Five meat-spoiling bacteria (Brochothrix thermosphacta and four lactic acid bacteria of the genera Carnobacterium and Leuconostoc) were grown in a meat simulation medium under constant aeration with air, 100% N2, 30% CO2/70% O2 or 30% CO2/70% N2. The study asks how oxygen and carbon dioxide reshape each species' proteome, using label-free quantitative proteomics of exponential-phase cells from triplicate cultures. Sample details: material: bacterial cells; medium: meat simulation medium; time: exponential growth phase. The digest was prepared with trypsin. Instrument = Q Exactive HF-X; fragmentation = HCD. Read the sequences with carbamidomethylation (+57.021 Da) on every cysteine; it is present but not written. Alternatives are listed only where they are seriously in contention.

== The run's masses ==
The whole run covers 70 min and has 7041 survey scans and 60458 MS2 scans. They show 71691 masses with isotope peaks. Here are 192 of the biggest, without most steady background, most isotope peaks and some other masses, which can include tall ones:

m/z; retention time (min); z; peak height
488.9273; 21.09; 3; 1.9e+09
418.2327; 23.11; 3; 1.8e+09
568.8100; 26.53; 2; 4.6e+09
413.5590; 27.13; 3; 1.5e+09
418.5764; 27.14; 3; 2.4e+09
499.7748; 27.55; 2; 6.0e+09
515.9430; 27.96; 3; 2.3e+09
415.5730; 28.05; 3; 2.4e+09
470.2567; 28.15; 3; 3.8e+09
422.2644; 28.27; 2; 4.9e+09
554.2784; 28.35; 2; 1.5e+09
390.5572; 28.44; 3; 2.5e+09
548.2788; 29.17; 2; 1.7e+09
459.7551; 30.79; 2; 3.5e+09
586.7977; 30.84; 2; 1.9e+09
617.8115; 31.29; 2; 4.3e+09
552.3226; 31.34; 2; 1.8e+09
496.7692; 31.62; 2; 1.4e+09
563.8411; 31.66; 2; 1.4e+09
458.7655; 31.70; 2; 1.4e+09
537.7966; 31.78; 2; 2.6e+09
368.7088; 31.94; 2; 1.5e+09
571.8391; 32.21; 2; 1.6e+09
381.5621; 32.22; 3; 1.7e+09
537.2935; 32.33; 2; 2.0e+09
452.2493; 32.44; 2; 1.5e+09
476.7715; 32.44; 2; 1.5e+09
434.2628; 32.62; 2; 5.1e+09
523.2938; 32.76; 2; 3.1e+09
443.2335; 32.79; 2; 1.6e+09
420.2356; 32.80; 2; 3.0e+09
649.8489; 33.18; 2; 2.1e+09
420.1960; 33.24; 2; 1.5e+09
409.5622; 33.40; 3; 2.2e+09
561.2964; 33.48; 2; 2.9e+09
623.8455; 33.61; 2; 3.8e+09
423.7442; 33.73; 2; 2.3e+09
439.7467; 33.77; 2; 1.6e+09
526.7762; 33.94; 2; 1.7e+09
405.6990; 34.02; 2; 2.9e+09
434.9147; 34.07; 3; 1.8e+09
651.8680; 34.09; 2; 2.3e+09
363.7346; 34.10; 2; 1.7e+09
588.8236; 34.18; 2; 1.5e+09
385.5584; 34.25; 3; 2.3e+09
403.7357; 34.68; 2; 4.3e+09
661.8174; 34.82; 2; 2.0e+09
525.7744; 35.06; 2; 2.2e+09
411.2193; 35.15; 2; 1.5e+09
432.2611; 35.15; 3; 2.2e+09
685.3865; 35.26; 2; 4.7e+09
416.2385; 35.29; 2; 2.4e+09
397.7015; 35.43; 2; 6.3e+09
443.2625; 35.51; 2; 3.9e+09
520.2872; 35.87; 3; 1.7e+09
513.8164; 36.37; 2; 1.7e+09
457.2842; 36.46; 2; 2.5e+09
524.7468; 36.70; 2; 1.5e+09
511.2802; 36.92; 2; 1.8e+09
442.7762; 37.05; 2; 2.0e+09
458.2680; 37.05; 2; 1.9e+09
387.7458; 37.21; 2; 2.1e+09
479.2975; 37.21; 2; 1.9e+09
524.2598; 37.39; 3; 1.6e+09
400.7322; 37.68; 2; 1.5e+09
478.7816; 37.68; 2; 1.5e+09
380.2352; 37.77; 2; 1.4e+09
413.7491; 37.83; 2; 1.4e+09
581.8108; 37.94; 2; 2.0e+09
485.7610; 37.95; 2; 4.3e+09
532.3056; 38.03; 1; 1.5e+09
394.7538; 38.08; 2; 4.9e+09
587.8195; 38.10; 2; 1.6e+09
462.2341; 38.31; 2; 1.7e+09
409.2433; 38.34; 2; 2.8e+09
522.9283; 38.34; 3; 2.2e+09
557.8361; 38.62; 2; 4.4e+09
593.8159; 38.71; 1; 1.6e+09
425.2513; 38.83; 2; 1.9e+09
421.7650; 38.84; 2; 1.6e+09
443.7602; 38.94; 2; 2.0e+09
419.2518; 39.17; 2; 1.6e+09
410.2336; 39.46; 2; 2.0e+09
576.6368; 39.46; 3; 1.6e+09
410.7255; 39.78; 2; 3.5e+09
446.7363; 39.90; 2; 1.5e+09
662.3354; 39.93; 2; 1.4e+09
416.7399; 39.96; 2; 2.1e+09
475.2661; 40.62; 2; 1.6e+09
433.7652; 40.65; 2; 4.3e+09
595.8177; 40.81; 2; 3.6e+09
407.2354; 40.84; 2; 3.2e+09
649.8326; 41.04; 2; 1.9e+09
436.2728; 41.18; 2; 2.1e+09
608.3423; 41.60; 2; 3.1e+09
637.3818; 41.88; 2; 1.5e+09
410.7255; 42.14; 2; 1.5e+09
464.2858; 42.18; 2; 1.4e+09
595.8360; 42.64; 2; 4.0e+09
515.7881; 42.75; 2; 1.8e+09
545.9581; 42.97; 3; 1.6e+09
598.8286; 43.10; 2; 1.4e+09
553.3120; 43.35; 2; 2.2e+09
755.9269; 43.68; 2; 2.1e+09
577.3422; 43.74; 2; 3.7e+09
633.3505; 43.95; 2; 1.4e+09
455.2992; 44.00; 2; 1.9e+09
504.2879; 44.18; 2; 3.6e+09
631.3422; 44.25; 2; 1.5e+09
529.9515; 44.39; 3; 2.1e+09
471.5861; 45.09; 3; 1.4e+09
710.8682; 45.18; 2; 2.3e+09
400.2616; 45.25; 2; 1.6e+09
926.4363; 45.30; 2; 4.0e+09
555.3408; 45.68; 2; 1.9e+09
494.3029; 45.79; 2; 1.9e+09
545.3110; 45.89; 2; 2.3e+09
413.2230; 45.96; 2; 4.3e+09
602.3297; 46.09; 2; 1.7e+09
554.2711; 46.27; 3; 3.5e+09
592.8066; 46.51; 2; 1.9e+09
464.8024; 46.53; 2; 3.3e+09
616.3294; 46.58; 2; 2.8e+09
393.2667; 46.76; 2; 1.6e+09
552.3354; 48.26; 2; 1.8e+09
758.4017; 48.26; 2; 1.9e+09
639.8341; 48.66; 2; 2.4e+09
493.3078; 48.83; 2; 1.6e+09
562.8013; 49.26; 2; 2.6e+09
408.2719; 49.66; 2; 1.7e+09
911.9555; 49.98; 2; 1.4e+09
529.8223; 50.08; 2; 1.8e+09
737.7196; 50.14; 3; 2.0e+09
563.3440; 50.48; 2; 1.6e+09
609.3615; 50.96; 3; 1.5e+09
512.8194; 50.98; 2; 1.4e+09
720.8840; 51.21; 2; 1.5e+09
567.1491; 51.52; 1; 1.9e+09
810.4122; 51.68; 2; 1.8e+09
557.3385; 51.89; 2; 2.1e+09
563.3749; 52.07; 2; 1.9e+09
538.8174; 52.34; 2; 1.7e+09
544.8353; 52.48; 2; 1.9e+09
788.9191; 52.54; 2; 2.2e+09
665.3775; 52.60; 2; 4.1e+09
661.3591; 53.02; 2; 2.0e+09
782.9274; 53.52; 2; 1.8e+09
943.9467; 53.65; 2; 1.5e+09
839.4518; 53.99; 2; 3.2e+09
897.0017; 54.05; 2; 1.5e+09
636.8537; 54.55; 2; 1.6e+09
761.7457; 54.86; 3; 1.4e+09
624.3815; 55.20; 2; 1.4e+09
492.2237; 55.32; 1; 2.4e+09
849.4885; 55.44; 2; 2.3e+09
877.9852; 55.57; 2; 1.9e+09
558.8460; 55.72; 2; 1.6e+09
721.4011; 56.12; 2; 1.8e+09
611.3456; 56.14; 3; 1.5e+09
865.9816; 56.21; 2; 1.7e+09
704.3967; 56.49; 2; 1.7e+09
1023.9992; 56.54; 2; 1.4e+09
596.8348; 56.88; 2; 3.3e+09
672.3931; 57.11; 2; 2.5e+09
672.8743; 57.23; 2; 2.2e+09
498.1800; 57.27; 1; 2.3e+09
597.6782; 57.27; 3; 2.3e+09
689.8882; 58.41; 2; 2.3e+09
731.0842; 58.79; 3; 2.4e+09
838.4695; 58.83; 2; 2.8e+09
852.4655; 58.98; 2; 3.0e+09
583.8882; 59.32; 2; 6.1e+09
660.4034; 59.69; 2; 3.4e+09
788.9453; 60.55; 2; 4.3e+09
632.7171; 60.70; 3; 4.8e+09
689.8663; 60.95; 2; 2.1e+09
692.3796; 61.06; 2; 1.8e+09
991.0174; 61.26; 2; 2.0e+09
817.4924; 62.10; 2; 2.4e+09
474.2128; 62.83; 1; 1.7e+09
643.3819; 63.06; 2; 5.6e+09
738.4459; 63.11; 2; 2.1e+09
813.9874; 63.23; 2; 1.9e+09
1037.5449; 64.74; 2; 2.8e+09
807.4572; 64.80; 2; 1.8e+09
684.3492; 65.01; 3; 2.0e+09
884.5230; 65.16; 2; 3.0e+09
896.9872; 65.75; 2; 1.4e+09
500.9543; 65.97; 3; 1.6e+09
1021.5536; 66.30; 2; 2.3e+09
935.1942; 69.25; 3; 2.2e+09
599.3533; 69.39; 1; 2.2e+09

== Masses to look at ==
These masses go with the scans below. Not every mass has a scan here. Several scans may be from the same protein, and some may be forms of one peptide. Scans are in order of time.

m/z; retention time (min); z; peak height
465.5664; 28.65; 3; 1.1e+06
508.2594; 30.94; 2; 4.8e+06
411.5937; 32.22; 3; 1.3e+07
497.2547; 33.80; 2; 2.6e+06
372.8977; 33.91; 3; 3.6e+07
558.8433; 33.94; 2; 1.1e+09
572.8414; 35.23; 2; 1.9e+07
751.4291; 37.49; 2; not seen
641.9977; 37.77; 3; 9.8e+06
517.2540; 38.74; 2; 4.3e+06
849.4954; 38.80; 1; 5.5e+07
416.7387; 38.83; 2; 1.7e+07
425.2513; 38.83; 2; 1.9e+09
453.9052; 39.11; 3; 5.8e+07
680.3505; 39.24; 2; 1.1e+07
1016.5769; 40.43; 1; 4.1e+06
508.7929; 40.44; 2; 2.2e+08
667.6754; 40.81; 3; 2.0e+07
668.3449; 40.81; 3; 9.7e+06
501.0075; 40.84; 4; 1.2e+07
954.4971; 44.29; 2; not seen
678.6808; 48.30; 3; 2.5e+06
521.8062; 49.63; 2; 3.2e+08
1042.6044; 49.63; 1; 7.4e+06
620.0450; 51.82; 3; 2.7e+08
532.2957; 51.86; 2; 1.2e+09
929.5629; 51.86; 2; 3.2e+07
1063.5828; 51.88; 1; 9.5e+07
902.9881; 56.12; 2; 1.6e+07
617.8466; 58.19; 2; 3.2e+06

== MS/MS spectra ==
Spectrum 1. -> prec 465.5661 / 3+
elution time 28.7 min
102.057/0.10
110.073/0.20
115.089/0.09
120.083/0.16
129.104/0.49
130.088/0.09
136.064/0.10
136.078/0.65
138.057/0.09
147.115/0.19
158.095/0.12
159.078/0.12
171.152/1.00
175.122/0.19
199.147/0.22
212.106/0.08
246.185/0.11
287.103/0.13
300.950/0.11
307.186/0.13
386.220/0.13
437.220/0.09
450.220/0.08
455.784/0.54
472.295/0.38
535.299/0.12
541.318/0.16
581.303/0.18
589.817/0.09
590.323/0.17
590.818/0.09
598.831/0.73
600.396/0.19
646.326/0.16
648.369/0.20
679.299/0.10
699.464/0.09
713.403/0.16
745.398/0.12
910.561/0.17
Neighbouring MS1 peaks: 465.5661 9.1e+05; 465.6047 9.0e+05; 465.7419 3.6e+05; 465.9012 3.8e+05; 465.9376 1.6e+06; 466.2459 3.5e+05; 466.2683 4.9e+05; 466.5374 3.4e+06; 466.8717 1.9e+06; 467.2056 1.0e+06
Possible identities:
* SEHLETYEMKK (confidence 0.60)
* anything else (confidence 0.40)
Fragment ions: Imm-Y = 136.078; Imm-H = 110.073; y1 = 147.115; y4 = 535.299; b6-H2O = 679.299; y1-NH3 = 130.088

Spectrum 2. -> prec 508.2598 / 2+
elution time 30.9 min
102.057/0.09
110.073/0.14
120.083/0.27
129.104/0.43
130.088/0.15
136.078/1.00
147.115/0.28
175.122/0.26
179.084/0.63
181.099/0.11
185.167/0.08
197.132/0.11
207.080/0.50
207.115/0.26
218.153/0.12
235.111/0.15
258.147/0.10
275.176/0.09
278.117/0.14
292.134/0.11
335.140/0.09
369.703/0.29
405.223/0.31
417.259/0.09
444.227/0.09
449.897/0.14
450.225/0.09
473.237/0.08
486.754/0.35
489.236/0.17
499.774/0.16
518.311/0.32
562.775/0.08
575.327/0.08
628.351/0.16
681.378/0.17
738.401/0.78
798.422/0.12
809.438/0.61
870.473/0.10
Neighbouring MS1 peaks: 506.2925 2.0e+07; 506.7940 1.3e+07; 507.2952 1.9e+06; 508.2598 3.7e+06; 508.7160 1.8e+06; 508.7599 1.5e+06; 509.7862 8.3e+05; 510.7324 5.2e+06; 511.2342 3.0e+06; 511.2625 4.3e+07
Possible identities:
* [Carbamyl]-YAGYTNKR (confidence 0.85)
* anything else (confidence 0.15)
Fragment ions: Imm-Y = 136.078; y6 = 738.401; a1 = 179.084; y7 = 809.438; b1 = 207.080; y4 = 518.311; y7²⁺ = 405.223; y6²⁺ = 369.703; y1 = 175.122; y5 = 681.378; b2 = 278.117; int. AGY = 292.134; b3 = 335.140; y3 = 417.259

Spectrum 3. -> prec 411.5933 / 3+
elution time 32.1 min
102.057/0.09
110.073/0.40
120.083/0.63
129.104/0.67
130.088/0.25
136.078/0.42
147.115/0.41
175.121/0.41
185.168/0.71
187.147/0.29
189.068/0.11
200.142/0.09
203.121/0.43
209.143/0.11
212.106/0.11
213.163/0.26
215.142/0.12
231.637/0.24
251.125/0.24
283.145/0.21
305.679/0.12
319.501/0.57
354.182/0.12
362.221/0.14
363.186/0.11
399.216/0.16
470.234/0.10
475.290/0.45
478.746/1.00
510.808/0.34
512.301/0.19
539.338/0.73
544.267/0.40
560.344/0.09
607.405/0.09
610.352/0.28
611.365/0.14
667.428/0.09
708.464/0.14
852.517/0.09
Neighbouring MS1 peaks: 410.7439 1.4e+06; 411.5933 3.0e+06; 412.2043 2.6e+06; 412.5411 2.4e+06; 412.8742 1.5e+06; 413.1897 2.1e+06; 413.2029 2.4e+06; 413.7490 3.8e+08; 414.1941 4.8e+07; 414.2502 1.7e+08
Possible identities:
* LVAPNAKPPVAR (confidence 0.99)
Fragment ions: y5 = 539.338; a2 = 185.168; y9²⁺ = 475.290; y1 = 175.121; y10²⁺ = 510.808; b2 = 213.163; int. APN = 283.145; int. APNA = 354.182; y8 = 852.517; y11²⁺ = 560.344; y6 = 667.428

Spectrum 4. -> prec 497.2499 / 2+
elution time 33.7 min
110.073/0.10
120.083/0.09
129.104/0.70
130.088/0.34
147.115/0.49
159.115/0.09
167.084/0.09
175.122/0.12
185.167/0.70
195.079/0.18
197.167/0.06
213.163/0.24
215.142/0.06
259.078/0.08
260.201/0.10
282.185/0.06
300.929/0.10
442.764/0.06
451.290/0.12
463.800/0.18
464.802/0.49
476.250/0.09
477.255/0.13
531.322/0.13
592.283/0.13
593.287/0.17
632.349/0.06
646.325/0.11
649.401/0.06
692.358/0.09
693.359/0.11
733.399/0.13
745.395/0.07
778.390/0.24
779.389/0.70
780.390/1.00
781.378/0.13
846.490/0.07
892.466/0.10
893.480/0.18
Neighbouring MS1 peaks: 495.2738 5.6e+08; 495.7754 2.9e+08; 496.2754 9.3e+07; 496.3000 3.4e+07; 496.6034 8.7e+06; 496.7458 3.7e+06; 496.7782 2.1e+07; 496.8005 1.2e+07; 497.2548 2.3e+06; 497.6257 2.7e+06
Possible identities:
* ENSMAALEK with an M+1 precursor (confidence 0.40)
* anything else (confidence 0.60)
Fragment ions: y1 = 147.115; y1-NH3 = 130.088; y5 = 531.322

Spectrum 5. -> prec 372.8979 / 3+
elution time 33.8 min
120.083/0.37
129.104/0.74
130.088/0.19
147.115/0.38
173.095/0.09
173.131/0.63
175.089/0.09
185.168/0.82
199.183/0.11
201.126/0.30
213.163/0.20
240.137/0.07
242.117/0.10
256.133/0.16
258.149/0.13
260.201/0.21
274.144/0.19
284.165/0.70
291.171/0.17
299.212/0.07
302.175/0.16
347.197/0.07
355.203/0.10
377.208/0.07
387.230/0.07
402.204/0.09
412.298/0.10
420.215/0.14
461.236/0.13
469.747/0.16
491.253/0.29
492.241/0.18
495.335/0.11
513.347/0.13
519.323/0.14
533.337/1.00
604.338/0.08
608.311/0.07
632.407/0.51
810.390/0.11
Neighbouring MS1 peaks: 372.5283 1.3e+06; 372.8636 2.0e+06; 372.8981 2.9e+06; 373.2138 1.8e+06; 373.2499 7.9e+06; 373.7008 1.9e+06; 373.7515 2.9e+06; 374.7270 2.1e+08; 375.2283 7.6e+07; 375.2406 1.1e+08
Possible identities:
* KAVITLAEGSK (confidence 0.99)
Fragment ions: y1-H2O = 129.104; y1 = 147.115; y5 = 491.253; y3-NH3 = 274.144; y1-NH3 = 130.088; y3 = 291.171; y4 = 420.215; b5 = 513.347; b5-H2O = 495.335; b4 = 412.298; y4-H2O = 402.204; y6 = 604.338; b3 = 299.212

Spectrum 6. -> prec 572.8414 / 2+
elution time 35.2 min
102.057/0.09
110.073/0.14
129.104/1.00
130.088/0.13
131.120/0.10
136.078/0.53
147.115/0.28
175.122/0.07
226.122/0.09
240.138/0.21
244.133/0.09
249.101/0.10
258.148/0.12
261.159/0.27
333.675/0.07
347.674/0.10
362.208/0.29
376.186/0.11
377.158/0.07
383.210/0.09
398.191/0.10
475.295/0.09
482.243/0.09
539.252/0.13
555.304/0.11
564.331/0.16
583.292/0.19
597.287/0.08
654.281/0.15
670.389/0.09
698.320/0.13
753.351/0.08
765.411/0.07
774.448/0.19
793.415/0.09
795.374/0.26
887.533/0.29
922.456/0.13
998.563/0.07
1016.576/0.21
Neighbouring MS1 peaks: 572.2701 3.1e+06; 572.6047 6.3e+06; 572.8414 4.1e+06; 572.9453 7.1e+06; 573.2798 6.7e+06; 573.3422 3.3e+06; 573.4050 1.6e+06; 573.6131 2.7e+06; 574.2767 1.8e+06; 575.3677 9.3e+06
Possible identities:
* KELGEIISQK (confidence 0.99)
Fragment ions: y1-H2O = 129.104; y8 = 887.533; y3 = 362.208; y1 = 147.115; b2-H2O = 240.138; y9 = 1016.576; y7 = 774.448; parent-NH3²⁺ = 564.331; y1-NH3 = 130.088; b2 = 258.148; b6 = 670.389; Imm-E = 102.057; y4 = 475.295; b9 = 998.563
Likely interfering peptide: YNRYPVEPDTSGYR/3 at m/z 572.95, with y1 = 175.122; y4 = 482.243; y5 = 583.292; b4 = 597.287; y6 = 698.320; b6 = 793.415; y7 = 795.374; b7 = 922.456

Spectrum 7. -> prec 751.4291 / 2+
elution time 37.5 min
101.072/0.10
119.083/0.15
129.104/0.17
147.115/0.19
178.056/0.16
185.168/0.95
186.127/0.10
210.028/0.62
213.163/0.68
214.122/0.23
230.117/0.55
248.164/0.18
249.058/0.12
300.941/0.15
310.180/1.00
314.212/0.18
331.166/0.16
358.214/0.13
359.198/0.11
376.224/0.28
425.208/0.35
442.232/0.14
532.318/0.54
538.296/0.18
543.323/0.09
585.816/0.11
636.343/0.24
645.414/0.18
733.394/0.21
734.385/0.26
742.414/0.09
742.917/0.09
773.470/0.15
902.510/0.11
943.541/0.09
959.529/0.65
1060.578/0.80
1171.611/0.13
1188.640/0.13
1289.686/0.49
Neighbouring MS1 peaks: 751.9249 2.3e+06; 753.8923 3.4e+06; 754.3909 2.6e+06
Possible identities:
* VITQTGEQLGVQTK (confidence 0.99)
Fragment ions: a2 = 185.168; y10 = 1060.578; b2 = 213.163; y9 = 959.529; int. TQ = 230.117; y5 = 532.318; y12 = 1289.686; y3 = 376.224; y12-H2O²⁺ = 636.343; y1 = 147.115; b3 = 314.212; y2 = 248.164; y1-H2O = 129.104; int. TQT = 331.166; y7 = 773.470; y3-H2O = 358.214; y11 = 1188.640; y11-NH3 = 1171.611; y8 = 902.510; y3-NH3 = 359.198; y11-H2O²⁺ = 585.816; Imm-Q = 101.072; parent-NH3²⁺ = 742.917; parent-H2O²⁺ = 742.414; b5 = 543.323

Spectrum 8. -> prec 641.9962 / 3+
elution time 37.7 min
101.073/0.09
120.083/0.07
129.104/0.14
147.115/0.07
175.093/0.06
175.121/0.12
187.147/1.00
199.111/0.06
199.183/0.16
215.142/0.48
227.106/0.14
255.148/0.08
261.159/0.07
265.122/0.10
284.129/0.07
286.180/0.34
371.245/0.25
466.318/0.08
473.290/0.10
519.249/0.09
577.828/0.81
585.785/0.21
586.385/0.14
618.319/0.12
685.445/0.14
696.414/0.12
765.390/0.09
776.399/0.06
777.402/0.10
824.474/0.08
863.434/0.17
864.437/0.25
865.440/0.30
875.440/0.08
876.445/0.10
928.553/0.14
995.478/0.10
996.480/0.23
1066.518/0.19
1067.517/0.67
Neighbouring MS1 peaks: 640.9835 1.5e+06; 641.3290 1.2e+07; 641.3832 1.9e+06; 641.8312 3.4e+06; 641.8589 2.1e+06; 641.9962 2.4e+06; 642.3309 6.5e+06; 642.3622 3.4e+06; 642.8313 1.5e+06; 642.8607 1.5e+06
Possible identities:
* RPVITEQSM[Oxidation]TFVEENK (confidence 0.90)
Fragment ions: y1-H2O = 129.104; b6 = 696.414; y5 = 618.319; Imm-Q = 101.073; y4 = 519.249; y6 = 765.390; b7 = 824.474; y15-H2O²⁺ = 875.440; b4 = 466.318; y2 = 261.159; y1 = 147.115; Imm-F = 120.083

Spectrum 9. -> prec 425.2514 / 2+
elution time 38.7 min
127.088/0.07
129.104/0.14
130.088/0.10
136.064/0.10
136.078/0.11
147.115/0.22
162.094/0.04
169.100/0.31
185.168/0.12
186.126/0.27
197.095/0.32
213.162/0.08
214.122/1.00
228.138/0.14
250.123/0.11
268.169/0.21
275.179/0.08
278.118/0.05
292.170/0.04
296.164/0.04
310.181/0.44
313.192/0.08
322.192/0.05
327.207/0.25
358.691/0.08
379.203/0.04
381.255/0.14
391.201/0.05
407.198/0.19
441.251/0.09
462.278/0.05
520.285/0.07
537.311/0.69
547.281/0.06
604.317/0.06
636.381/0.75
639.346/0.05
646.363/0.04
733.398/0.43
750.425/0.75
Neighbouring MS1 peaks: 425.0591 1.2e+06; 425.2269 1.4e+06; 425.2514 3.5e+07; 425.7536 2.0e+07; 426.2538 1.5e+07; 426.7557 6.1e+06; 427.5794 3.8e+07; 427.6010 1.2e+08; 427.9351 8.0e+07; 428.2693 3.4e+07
Possible identities:
* VNVLNYK (confidence 0.99)
Fragment ions: b2 = 214.122; y5 = 636.381; y6 = 750.425; y4 = 537.311; y2 = 310.181; y6-NH3 = 733.398; b2-NH3 = 197.095; a2 = 186.126; int. NVL = 327.207; y1 = 147.115; y3-NH3 = 407.198; int. LN = 228.138; y1-H2O = 129.104; int. VL-CO = 185.168; Imm-Y = 136.078; int. NY-CO = 250.123; y1-NH3 = 130.088; int. NVLN = 441.251; int. VL = 213.162; b3 = 313.192; y4-NH3 = 520.285; int. NY = 278.118; int. LNY = 391.201; y2-H2O = 292.170; b3-NH3 = 296.164

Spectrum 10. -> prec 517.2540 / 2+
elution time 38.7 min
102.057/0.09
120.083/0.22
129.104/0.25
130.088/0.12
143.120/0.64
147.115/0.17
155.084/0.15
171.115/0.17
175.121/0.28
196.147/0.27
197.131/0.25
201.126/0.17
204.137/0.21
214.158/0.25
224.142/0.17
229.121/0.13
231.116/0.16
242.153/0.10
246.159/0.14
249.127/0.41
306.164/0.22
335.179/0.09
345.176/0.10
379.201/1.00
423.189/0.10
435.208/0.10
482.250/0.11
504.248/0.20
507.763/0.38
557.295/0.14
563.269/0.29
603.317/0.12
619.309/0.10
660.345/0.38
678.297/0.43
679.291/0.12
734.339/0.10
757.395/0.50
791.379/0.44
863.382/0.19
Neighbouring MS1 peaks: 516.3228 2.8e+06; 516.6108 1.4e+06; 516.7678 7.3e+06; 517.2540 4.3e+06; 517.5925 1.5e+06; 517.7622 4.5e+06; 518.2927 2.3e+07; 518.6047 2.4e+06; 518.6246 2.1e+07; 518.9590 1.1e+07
Possible identities: unknown

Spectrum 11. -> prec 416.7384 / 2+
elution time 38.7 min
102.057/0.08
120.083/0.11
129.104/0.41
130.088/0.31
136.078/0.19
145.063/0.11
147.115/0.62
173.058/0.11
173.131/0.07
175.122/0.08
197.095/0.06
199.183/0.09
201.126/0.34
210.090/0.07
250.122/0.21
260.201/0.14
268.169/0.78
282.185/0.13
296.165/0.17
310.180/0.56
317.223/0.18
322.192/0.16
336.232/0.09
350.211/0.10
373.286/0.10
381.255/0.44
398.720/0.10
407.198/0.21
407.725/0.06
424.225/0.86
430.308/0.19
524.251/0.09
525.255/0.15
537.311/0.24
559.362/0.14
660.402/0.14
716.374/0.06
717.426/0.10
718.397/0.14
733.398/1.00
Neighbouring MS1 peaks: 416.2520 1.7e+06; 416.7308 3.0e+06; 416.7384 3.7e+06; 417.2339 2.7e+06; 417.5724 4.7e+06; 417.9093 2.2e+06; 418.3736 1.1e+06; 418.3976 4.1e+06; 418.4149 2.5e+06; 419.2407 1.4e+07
Relative to scan 9, the neutral mass is about 17.03 Da lighter. Shared peaks include that scan's y1, y2 and y4. Shifted by that mass: scan 9's b2 to 197.095, b3 to 296.165, y6 to 733.398.
Possible identities:
* VN[Ammonia-loss]VLNYK (confidence 0.75)
* anything else (confidence 0.25)
Fragment ions: y6 = 733.398; y3 = 424.225; a3 = 268.169; y1 = 147.115; y2 = 310.180; y1-H2O = 129.104; y1-NH3 = 130.088; y4 = 537.311; y3-NH3 = 407.198; Imm-Y = 136.078; b3 = 296.165; b2 = 197.095; y6-NH3 = 716.374

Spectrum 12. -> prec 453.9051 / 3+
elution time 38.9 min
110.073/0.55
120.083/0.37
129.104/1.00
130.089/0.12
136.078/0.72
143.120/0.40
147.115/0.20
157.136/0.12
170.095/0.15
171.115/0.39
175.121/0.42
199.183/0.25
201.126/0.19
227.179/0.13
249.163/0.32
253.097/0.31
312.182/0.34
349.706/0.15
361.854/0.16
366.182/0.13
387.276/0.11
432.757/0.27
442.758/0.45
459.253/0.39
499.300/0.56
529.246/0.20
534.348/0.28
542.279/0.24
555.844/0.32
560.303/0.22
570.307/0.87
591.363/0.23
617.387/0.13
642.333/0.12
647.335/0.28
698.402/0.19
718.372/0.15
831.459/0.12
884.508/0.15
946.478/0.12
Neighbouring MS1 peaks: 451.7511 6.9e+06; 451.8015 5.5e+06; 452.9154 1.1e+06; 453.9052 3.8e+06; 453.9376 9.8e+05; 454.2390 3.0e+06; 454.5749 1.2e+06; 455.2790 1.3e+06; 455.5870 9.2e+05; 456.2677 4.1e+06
Possible identities:
* YLHDLASTFHR (confidence 0.99)
Fragment ions: Imm-Y = 136.078; Imm-H = 110.073; y1 = 175.121; y3 = 459.253; Imm-F = 120.083; y2 = 312.182; a2 = 249.163; y5 = 647.335; y9²⁺ = 542.279; y4 = 560.303; b4 = 529.246; y9³⁺ = 361.854; y6 = 718.372; int. LHD = 366.182; b5 = 642.333; y7 = 831.459; y8 = 946.478

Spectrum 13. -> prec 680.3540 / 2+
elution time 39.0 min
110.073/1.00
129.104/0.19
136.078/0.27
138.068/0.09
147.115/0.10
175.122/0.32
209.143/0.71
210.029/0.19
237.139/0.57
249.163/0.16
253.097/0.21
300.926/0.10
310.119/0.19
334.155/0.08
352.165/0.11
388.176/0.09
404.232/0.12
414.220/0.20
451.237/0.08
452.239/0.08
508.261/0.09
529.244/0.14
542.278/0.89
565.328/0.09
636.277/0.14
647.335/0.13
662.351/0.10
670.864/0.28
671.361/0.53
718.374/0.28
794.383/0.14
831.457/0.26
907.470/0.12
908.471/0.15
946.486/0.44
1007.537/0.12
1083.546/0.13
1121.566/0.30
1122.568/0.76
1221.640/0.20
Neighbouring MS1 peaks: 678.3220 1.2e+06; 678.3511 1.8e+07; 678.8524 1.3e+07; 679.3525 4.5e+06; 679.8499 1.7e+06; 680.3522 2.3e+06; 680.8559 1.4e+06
The same neutral mass as scan 12, in a different charge state and at about the same time. The peaks in common include that scan's b4, y1, y5, y6, y7, y8 and y9²⁺.
Possible identities:
* YLHDLASTFHR (confidence 0.99)
Fragment ions: Imm-H = 110.073; y9²⁺ = 542.278; y8 = 946.486; y1 = 175.122; y6 = 718.374; Imm-Y = 136.078; y7 = 831.457; int. HD = 253.097; b3 = 414.220; a2 = 249.163; b4 = 529.244; y9 = 1083.546; y5 = 647.335

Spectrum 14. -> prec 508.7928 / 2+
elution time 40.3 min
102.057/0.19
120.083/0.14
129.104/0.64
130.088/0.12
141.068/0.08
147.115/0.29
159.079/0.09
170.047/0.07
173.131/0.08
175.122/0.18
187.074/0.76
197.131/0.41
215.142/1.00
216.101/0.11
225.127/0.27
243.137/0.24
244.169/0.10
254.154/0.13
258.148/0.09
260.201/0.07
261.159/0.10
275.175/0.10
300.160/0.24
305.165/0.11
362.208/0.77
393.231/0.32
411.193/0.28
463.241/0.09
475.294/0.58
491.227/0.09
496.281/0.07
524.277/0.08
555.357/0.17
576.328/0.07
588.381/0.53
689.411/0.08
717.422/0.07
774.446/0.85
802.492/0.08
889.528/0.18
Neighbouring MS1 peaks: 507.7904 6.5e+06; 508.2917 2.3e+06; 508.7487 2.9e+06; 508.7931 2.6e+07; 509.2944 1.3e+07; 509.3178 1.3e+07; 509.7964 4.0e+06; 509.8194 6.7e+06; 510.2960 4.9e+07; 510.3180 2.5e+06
Relative to scan 6, the neutral mass is about 128.10 Da lighter. Shared peaks include scan 6's y1, y3, y4 and y7.
Possible identities:
* ELGEIISQK (confidence 0.99)
Fragment ions: a2 = 215.142; y7 = 774.446; y3 = 362.208; int. GE = 187.074; y1-H2O = 129.104; y4 = 475.294; y5 = 588.381; y1 = 147.115; b4-H2O = 411.193; b2-H2O = 225.127; b3 = 300.160; b2 = 243.137; a1 = 102.057; y1-NH3 = 130.088; int. SQ = 216.101; y2 = 275.175; int. GE-CO = 159.079; y2-NH3 = 258.148; b5-H2O = 524.277; y6 = 717.422
Likely interfering peptide: KSLLLAMNK/2 at m/z 509.32, with y2 = 261.159; y4 = 463.241; y5 = 576.328; y6 = 689.411; y7 = 802.492; y8 = 889.528

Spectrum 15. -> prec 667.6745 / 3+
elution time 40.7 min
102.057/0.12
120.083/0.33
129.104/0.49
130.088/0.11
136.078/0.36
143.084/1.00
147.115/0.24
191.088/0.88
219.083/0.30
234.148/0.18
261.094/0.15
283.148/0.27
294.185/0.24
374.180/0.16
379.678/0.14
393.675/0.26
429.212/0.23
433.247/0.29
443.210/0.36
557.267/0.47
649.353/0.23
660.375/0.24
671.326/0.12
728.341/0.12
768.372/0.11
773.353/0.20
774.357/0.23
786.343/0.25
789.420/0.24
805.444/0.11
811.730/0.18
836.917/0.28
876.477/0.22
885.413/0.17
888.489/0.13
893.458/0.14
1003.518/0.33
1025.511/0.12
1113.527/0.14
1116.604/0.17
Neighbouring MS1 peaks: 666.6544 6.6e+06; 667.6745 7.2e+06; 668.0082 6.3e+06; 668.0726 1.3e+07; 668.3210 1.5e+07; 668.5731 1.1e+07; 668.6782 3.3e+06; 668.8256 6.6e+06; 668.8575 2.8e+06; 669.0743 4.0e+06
Possible identities:
* FYNHSHVIDVENIAQSK (confidence 0.99)
Fragment ions: y1-H2O = 129.104; b9²⁺ = 557.267; Imm-Y = 136.078; b7²⁺ = 443.210; y9 = 1003.518; Imm-F = 120.083; y4 = 433.247; a2 = 283.148; b6²⁺ = 393.675; b6 = 786.343; y1 = 147.115; y6 = 660.375; y7 = 789.420; y2 = 234.148; b7 = 885.413; y10 = 1116.604; b9 = 1113.527; y8 = 888.489; b12²⁺ = 728.341; Imm-E = 102.057; b11²⁺ = 671.326; y1-NH3 = 130.088

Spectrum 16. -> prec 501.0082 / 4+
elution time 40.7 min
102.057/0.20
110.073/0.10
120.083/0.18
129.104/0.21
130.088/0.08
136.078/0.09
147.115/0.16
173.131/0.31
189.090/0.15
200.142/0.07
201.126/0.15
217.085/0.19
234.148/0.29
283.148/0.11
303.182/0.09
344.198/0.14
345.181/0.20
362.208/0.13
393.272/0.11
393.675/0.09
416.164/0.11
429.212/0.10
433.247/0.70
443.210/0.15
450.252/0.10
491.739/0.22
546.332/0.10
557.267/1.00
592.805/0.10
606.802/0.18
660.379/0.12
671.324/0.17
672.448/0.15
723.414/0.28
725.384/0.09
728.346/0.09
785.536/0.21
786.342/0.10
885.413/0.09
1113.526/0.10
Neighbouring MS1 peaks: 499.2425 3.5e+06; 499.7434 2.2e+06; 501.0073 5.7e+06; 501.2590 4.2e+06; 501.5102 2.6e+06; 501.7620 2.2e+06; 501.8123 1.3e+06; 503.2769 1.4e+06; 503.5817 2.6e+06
Same neutral mass as scan 15, in a different charge state and at about the same time. The peaks in common include that scan's b9, b9²⁺, b11²⁺, b12²⁺, y1, y2, y4 and y6.
Possible identities:
* FYNHSHVIDVENIAQSK (confidence 0.99)
Fragment ions: b9²⁺ = 557.267; y4 = 433.247; y2 = 234.148; y1-H2O = 129.104; y3-NH3 = 345.181; Imm-E = 102.057; Imm-F = 120.083; b10²⁺ = 606.802; b11²⁺ = 671.324; y1 = 147.115; b7²⁺ = 443.210; y3-H2O = 344.198; y3 = 362.208; y6 = 660.379; a2 = 283.148; y5 = 546.332; b9 = 1113.526; Imm-H = 110.073; b6 = 786.342; Imm-Y = 136.078; b7 = 885.413; b12²⁺ = 728.346; b6²⁺ = 393.675; y1-NH3 = 130.088

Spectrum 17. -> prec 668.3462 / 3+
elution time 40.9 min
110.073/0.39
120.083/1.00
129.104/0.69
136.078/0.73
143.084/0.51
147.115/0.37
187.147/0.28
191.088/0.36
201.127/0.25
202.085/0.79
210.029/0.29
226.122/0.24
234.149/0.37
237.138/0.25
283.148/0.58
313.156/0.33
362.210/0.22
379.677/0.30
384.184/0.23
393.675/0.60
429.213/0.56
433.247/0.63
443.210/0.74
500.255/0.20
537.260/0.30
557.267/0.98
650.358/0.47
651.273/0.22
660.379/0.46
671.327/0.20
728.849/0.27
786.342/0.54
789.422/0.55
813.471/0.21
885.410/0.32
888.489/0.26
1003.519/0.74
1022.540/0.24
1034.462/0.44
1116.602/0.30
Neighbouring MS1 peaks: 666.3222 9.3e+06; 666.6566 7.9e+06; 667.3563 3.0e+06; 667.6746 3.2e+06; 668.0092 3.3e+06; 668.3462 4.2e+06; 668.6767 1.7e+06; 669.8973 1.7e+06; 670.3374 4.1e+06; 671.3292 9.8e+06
Possible identities:
* FYNHSHVIDVENIAQSK with an M+2 precursor (confidence 0.99)
Fragment ions: Imm-F = 120.083; b9²⁺ = 557.267; b7²⁺ = 443.210; y9 = 1003.519; Imm-Y = 136.078; y1-H2O = 129.104; y4 = 433.247; b6²⁺ = 393.675; a2 = 283.148; y7 = 789.422; b6 = 786.342; y6 = 660.379; Imm-H = 110.073; y1 = 147.115; y2 = 234.149; b7 = 885.410; y10 = 1116.602; y8 = 888.489; int. HV = 237.138; y3 = 362.210; b11²⁺ = 671.327

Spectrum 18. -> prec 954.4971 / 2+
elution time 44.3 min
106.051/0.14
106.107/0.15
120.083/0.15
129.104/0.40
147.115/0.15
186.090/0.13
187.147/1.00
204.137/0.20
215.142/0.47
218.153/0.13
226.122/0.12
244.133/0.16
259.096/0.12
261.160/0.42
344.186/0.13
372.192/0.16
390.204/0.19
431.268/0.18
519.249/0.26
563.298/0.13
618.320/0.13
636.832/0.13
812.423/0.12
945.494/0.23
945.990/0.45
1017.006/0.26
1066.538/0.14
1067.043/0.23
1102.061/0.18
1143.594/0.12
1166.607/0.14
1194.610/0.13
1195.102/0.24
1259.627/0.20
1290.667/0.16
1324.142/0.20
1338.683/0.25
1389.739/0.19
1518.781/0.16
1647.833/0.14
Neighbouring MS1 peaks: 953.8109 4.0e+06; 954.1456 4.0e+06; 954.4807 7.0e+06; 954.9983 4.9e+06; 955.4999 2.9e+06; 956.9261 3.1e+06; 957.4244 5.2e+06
Relative to scan 8, the neutral mass is about 15.99 Da lighter. Shared peaks include scan 8's y1, y2, y4 and y5.
Possible identities:
* RPVITEQSMTFVEENK (confidence 0.90)
Fragment ions: parent-H2O²⁺ M+1 = 945.990; y2 = 261.160; y1-H2O = 129.104; y4 = 519.249; parent-H2O²⁺ = 945.494; y3 = 390.204; b12 = 1389.739; y3-H2O = 372.192; b13 = 1518.781; y2-NH3 = 244.133; b11 = 1290.667; y1 = 147.115; Imm-F = 120.083; b14 = 1647.833; b10-H2O²⁺ = 563.298; y5 = 618.320; int. ITE = 344.186; b11-H2O²⁺ = 636.832; b10 = 1143.594

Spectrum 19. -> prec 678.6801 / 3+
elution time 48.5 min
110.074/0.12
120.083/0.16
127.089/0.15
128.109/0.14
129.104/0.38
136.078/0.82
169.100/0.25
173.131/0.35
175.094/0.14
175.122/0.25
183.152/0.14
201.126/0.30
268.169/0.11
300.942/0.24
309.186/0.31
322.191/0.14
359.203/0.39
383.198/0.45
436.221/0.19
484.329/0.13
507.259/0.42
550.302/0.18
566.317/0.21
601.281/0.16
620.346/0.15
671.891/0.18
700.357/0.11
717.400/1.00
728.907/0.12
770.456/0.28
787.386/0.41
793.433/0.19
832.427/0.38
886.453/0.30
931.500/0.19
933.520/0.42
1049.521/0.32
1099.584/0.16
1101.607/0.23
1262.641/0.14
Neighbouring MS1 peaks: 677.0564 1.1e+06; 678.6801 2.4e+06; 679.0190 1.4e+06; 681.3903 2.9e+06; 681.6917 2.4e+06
Possible identities:
* VTGDLSQANVYVSVMGHEK (confidence 0.90)
Fragment ions: Imm-Y = 136.078; y7 = 787.386; y1-H2O = 129.104; a2 = 173.131; y9 = 1049.521; y8 = 886.453; b2 = 201.126; y5 = 601.281; y11 = 1262.641; Imm-H = 110.074; y6 = 700.357
Likely interfering peptide: KLTEQGIYPAVDPLASSSR/3 at m/z 678.04, with y1 = 175.122; y4 = 436.221; y5 = 507.259; y6 = 620.346; y7 = 717.400; y8 = 832.427; y9 = 931.500; b8 = 933.520; y11 = 1099.584; b10 = 1101.607

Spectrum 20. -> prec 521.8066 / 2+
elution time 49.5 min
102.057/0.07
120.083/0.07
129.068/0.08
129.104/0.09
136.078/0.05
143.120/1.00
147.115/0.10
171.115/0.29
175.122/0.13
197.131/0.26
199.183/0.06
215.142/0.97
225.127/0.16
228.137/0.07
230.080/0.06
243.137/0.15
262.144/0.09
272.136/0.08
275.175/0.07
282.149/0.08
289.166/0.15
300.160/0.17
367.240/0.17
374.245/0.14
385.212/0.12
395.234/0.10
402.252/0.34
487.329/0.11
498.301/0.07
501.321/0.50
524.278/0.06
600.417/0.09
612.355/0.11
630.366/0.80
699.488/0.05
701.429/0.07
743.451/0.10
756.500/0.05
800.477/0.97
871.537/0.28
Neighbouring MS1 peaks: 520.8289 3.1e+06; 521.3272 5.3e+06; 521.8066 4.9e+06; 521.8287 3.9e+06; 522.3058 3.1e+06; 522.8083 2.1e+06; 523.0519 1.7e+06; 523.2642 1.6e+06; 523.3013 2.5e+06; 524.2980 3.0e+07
Possible identities:
* EIGLEVLNR (confidence 0.99)
Fragment ions: int. IG-CO = 143.120; y7 = 800.477; a2 = 215.142; y5 = 630.366; y4 = 501.321; y3 = 402.252; int. IG = 171.115; b3 = 300.160; b2-H2O = 225.127; b2 = 243.137; y2 = 289.166; y1 = 175.122; y5-H2O = 612.355; y6 = 743.451; b4-H2O = 395.234; b3-H2O = 282.149; y2-NH3 = 272.136; int. LN = 228.137; a1 = 102.057; b5-H2O = 524.278

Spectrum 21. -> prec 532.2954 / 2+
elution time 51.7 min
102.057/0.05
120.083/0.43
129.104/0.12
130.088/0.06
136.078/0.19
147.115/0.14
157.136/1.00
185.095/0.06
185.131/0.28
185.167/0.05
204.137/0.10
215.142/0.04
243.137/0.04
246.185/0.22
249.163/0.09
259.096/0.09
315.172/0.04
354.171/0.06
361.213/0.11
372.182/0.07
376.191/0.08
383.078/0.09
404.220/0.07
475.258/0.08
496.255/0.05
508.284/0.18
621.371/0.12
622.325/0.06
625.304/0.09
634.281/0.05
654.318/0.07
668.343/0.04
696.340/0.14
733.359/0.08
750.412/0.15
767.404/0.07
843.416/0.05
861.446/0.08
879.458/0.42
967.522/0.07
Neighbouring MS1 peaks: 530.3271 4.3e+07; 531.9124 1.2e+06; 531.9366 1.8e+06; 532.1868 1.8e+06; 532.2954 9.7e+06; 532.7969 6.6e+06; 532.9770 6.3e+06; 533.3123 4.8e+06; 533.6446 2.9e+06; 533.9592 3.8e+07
Possible identities:
* AIEEIFDVK (confidence 0.99)
Fragment ions: a2 = 157.136; Imm-F = 120.083; y7 = 879.458; b2 = 185.131; y2 = 246.185; y4 = 508.284; y6 = 750.412; y1 = 147.115; y5 = 621.371; y1-H2O = 129.104; y3 = 361.213; int. EE = 259.096; y7-H2O = 861.446; int. IFD = 376.191; int. IEE = 372.182; y1-NH3 = 130.088; int. IEE-H2O = 354.171; Imm-E = 102.057; int. IE-CO = 215.142; int. IE = 243.137

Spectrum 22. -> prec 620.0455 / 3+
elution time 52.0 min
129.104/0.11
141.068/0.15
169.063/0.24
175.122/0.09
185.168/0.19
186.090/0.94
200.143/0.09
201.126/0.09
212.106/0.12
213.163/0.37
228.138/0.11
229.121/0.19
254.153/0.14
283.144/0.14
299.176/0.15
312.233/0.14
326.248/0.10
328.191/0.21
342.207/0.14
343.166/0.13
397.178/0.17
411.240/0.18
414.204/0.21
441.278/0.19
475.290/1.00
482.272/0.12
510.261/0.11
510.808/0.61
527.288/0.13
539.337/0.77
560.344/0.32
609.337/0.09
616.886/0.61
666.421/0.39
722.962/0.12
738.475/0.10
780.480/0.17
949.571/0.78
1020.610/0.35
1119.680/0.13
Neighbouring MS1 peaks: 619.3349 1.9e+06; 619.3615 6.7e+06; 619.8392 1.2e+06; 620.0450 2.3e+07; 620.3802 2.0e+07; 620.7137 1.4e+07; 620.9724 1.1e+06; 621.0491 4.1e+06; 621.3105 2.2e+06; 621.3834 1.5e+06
Against scan 3, this peptide measures about 625.36 Da heavier. The peaks in common include that scan's y1, y5, y9²⁺, y10²⁺ and y11²⁺.
Possible identities:
* ANLDLVLVAPNAKPPVAR (confidence 0.99)
Fragment ions: y9²⁺ = 475.290; b2 = 186.090; y9 = 949.571; y5 = 539.337; y10²⁺ = 510.808; y12²⁺ = 616.886; y13²⁺ = 666.421; int. LV = 213.163; y10 = 1020.610; y11²⁺ = 560.344; b2-NH3 = 169.063; int. DLV = 328.191; b4 = 414.204; int. LV-CO = 185.168; int. LD = 229.121; int. LDLV = 441.278; int. PNAK = 411.240; y15²⁺ = 780.480; b4-NH3 = 397.178; b3 = 299.176; int. APN = 283.144; int. VLV = 312.233; int. LDL = 342.207; int. NLD = 343.166; y11 = 1119.680; b5 = 527.288; int. PN = 212.106; y14²⁺ = 722.962; int. NL = 228.138; b5-NH3 = 510.261; y7 = 738.475; int. LVL = 326.248; b6-NH3 = 609.337; y1 = 175.122; int. AK = 200.143; int. LD-CO = 201.126

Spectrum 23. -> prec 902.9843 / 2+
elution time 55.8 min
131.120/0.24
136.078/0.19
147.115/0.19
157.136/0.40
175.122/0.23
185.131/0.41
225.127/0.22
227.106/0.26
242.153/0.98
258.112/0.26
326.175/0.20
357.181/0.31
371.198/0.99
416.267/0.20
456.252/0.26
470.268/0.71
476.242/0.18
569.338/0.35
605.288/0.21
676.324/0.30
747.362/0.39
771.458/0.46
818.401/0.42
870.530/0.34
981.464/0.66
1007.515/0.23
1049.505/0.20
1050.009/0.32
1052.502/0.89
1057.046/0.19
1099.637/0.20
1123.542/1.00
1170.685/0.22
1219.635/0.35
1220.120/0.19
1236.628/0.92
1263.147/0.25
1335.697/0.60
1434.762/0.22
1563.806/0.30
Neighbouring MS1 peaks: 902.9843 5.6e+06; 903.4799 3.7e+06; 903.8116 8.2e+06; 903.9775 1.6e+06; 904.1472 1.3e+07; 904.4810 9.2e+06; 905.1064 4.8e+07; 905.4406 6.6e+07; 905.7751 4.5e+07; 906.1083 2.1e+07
Possible identities:
* IQEVVLAAYAAAEEEAK (confidence 0.99)
Fragment ions: y11 = 1123.542; b3 = 371.198; b2 = 242.153; y12 = 1236.628; y10 = 1052.502; b4 = 470.268; y9 = 981.464; y13 = 1335.697; y8 = 818.401; y7 = 747.362; b5 = 569.338; int. QEV = 357.181; y15 = 1563.806; y6 = 676.324; int. QEVV = 456.252; int. QE = 258.112; y14 = 1434.762; b2-NH3 = 225.127; y5 = 605.288; Imm-Y = 136.078; y1 = 147.115; y4 = 476.242
Likely interfering peptide: ALSPEVVGEEHYEVATQVQQVLQR/3 at m/z 903.81, with y1 = 175.122; b2 = 185.131; y3 = 416.267; y6 = 771.458; y7 = 870.530; y9 = 1099.637

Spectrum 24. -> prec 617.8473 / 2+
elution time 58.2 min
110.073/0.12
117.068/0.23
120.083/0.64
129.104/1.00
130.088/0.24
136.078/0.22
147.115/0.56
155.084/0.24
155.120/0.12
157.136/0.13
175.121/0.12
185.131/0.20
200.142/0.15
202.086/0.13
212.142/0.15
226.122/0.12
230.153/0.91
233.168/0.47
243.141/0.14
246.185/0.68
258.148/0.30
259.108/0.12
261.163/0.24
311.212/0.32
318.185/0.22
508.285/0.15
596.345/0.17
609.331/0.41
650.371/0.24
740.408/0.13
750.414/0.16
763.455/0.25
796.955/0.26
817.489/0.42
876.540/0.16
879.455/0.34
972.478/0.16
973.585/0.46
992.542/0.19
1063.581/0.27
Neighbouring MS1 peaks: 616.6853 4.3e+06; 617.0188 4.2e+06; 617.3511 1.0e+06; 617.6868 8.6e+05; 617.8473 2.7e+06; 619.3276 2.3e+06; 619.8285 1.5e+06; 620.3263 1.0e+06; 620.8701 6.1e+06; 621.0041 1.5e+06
Compared with scan 21, this peptide measures about 171.10 Da heavier. Recurring here: scan 21's y1, y2, y4, y6 and y7.
Possible identities:
* [Carbamyl]-KAIEEIFDVK (confidence 0.90)
Fragment ions: y1-H2O = 129.104; y2 = 246.185; Imm-F = 120.083; y1 = 147.115; parent-NH3²⁺ = 609.331; y7 = 879.455; y9 = 1063.581; y1-NH3 = 130.088; y8 = 992.542; b8-NH3 = 972.478; y6 = 750.414; y4 = 508.285; b2-NH3 = 226.122

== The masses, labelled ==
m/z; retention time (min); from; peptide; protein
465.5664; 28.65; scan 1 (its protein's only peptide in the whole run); SEHLETYEMKK (uncertain); Putative ATPase (A0A2X0Q398), if the peptide is right (rests on one peptide)
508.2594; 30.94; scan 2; [Carbamyl]-YAGYTNKR; rplW
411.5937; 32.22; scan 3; LVAPNAKPPVAR; infC
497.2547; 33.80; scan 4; ENSMAALEK with an M+1 precursor (only a guess); rbfA, if the peptide is right
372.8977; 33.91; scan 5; KAVITLAEGSK; rplW
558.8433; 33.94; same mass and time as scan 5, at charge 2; KAVITLAEGSK; rplW
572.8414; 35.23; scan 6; KELGEIISQK; rbfA
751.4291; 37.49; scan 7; VITQTGEQLGVQTK; infC
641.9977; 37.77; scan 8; RPVITEQSM[Oxidation]TFVEENK; rplW
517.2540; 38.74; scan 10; unassigned; -
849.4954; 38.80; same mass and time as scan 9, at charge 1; VNVLNYK; rplW
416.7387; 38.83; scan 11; VN[Ammonia-loss]VLNYK (uncertain); rplW, if the peptide is right
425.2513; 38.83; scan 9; VNVLNYK; rplW
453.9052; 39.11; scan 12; YLHDLASTFHR; argS
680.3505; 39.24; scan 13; YLHDLASTFHR; argS
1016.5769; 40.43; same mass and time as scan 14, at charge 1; ELGEIISQK; rbfA
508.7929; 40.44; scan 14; ELGEIISQK; rbfA
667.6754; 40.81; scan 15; FYNHSHVIDVENIAQSK; argS
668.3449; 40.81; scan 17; FYNHSHVIDVENIAQSK with an M+2 precursor; argS
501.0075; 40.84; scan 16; FYNHSHVIDVENIAQSK; argS
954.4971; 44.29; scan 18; RPVITEQSMTFVEENK; rplW
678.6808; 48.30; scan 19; VTGDLSQANVYVSVMGHEK; rbfA
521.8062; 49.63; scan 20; EIGLEVLNR; infC
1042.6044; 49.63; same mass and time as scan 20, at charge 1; EIGLEVLNR; infC
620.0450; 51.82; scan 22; ANLDLVLVAPNAKPPVAR; infC
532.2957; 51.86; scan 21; AIEEIFDVK; rplW
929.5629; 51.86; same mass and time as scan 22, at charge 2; ANLDLVLVAPNAKPPVAR; infC
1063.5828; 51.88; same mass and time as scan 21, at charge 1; AIEEIFDVK; rplW
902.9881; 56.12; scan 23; IQEVVLAAYAAAEEEAK; spoVG
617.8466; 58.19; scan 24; [Carbamyl]-KAIEEIFDVK; rplW

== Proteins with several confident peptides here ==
- Scans 2, 5, 8, 9, 18, 21 and 24: 6 peptides of Large ribosomal subunit protein uL23 (rplW, A0A1D2LV84). These scans cover residues 9-24, 40-49, 53-59, 68-75 and 77-87 of its 94 residues. Scan 11 may belong here too.
- Scans 3, 7, 20 and 22: 4 peptides of Translation initiation factor IF-3 (infC, A0A291KE11). These scans cover residues 42-55, 65-82 and 155-163 of its 194 residues.
- Scans 6, 14 and 19: 3 peptides of Ribosome-binding factor A (rbfA, A0A1D2K5S2). These scans cover residues 15-24 and 40-58 of its 115 residues. Scan 4 may belong here too.
- Scans 12, 13, 15, 16 and 17: 2 peptides of Arginine--tRNA ligase (argS, A0A1D2LC11). These scans cover residues 503-530 of its 558 residues.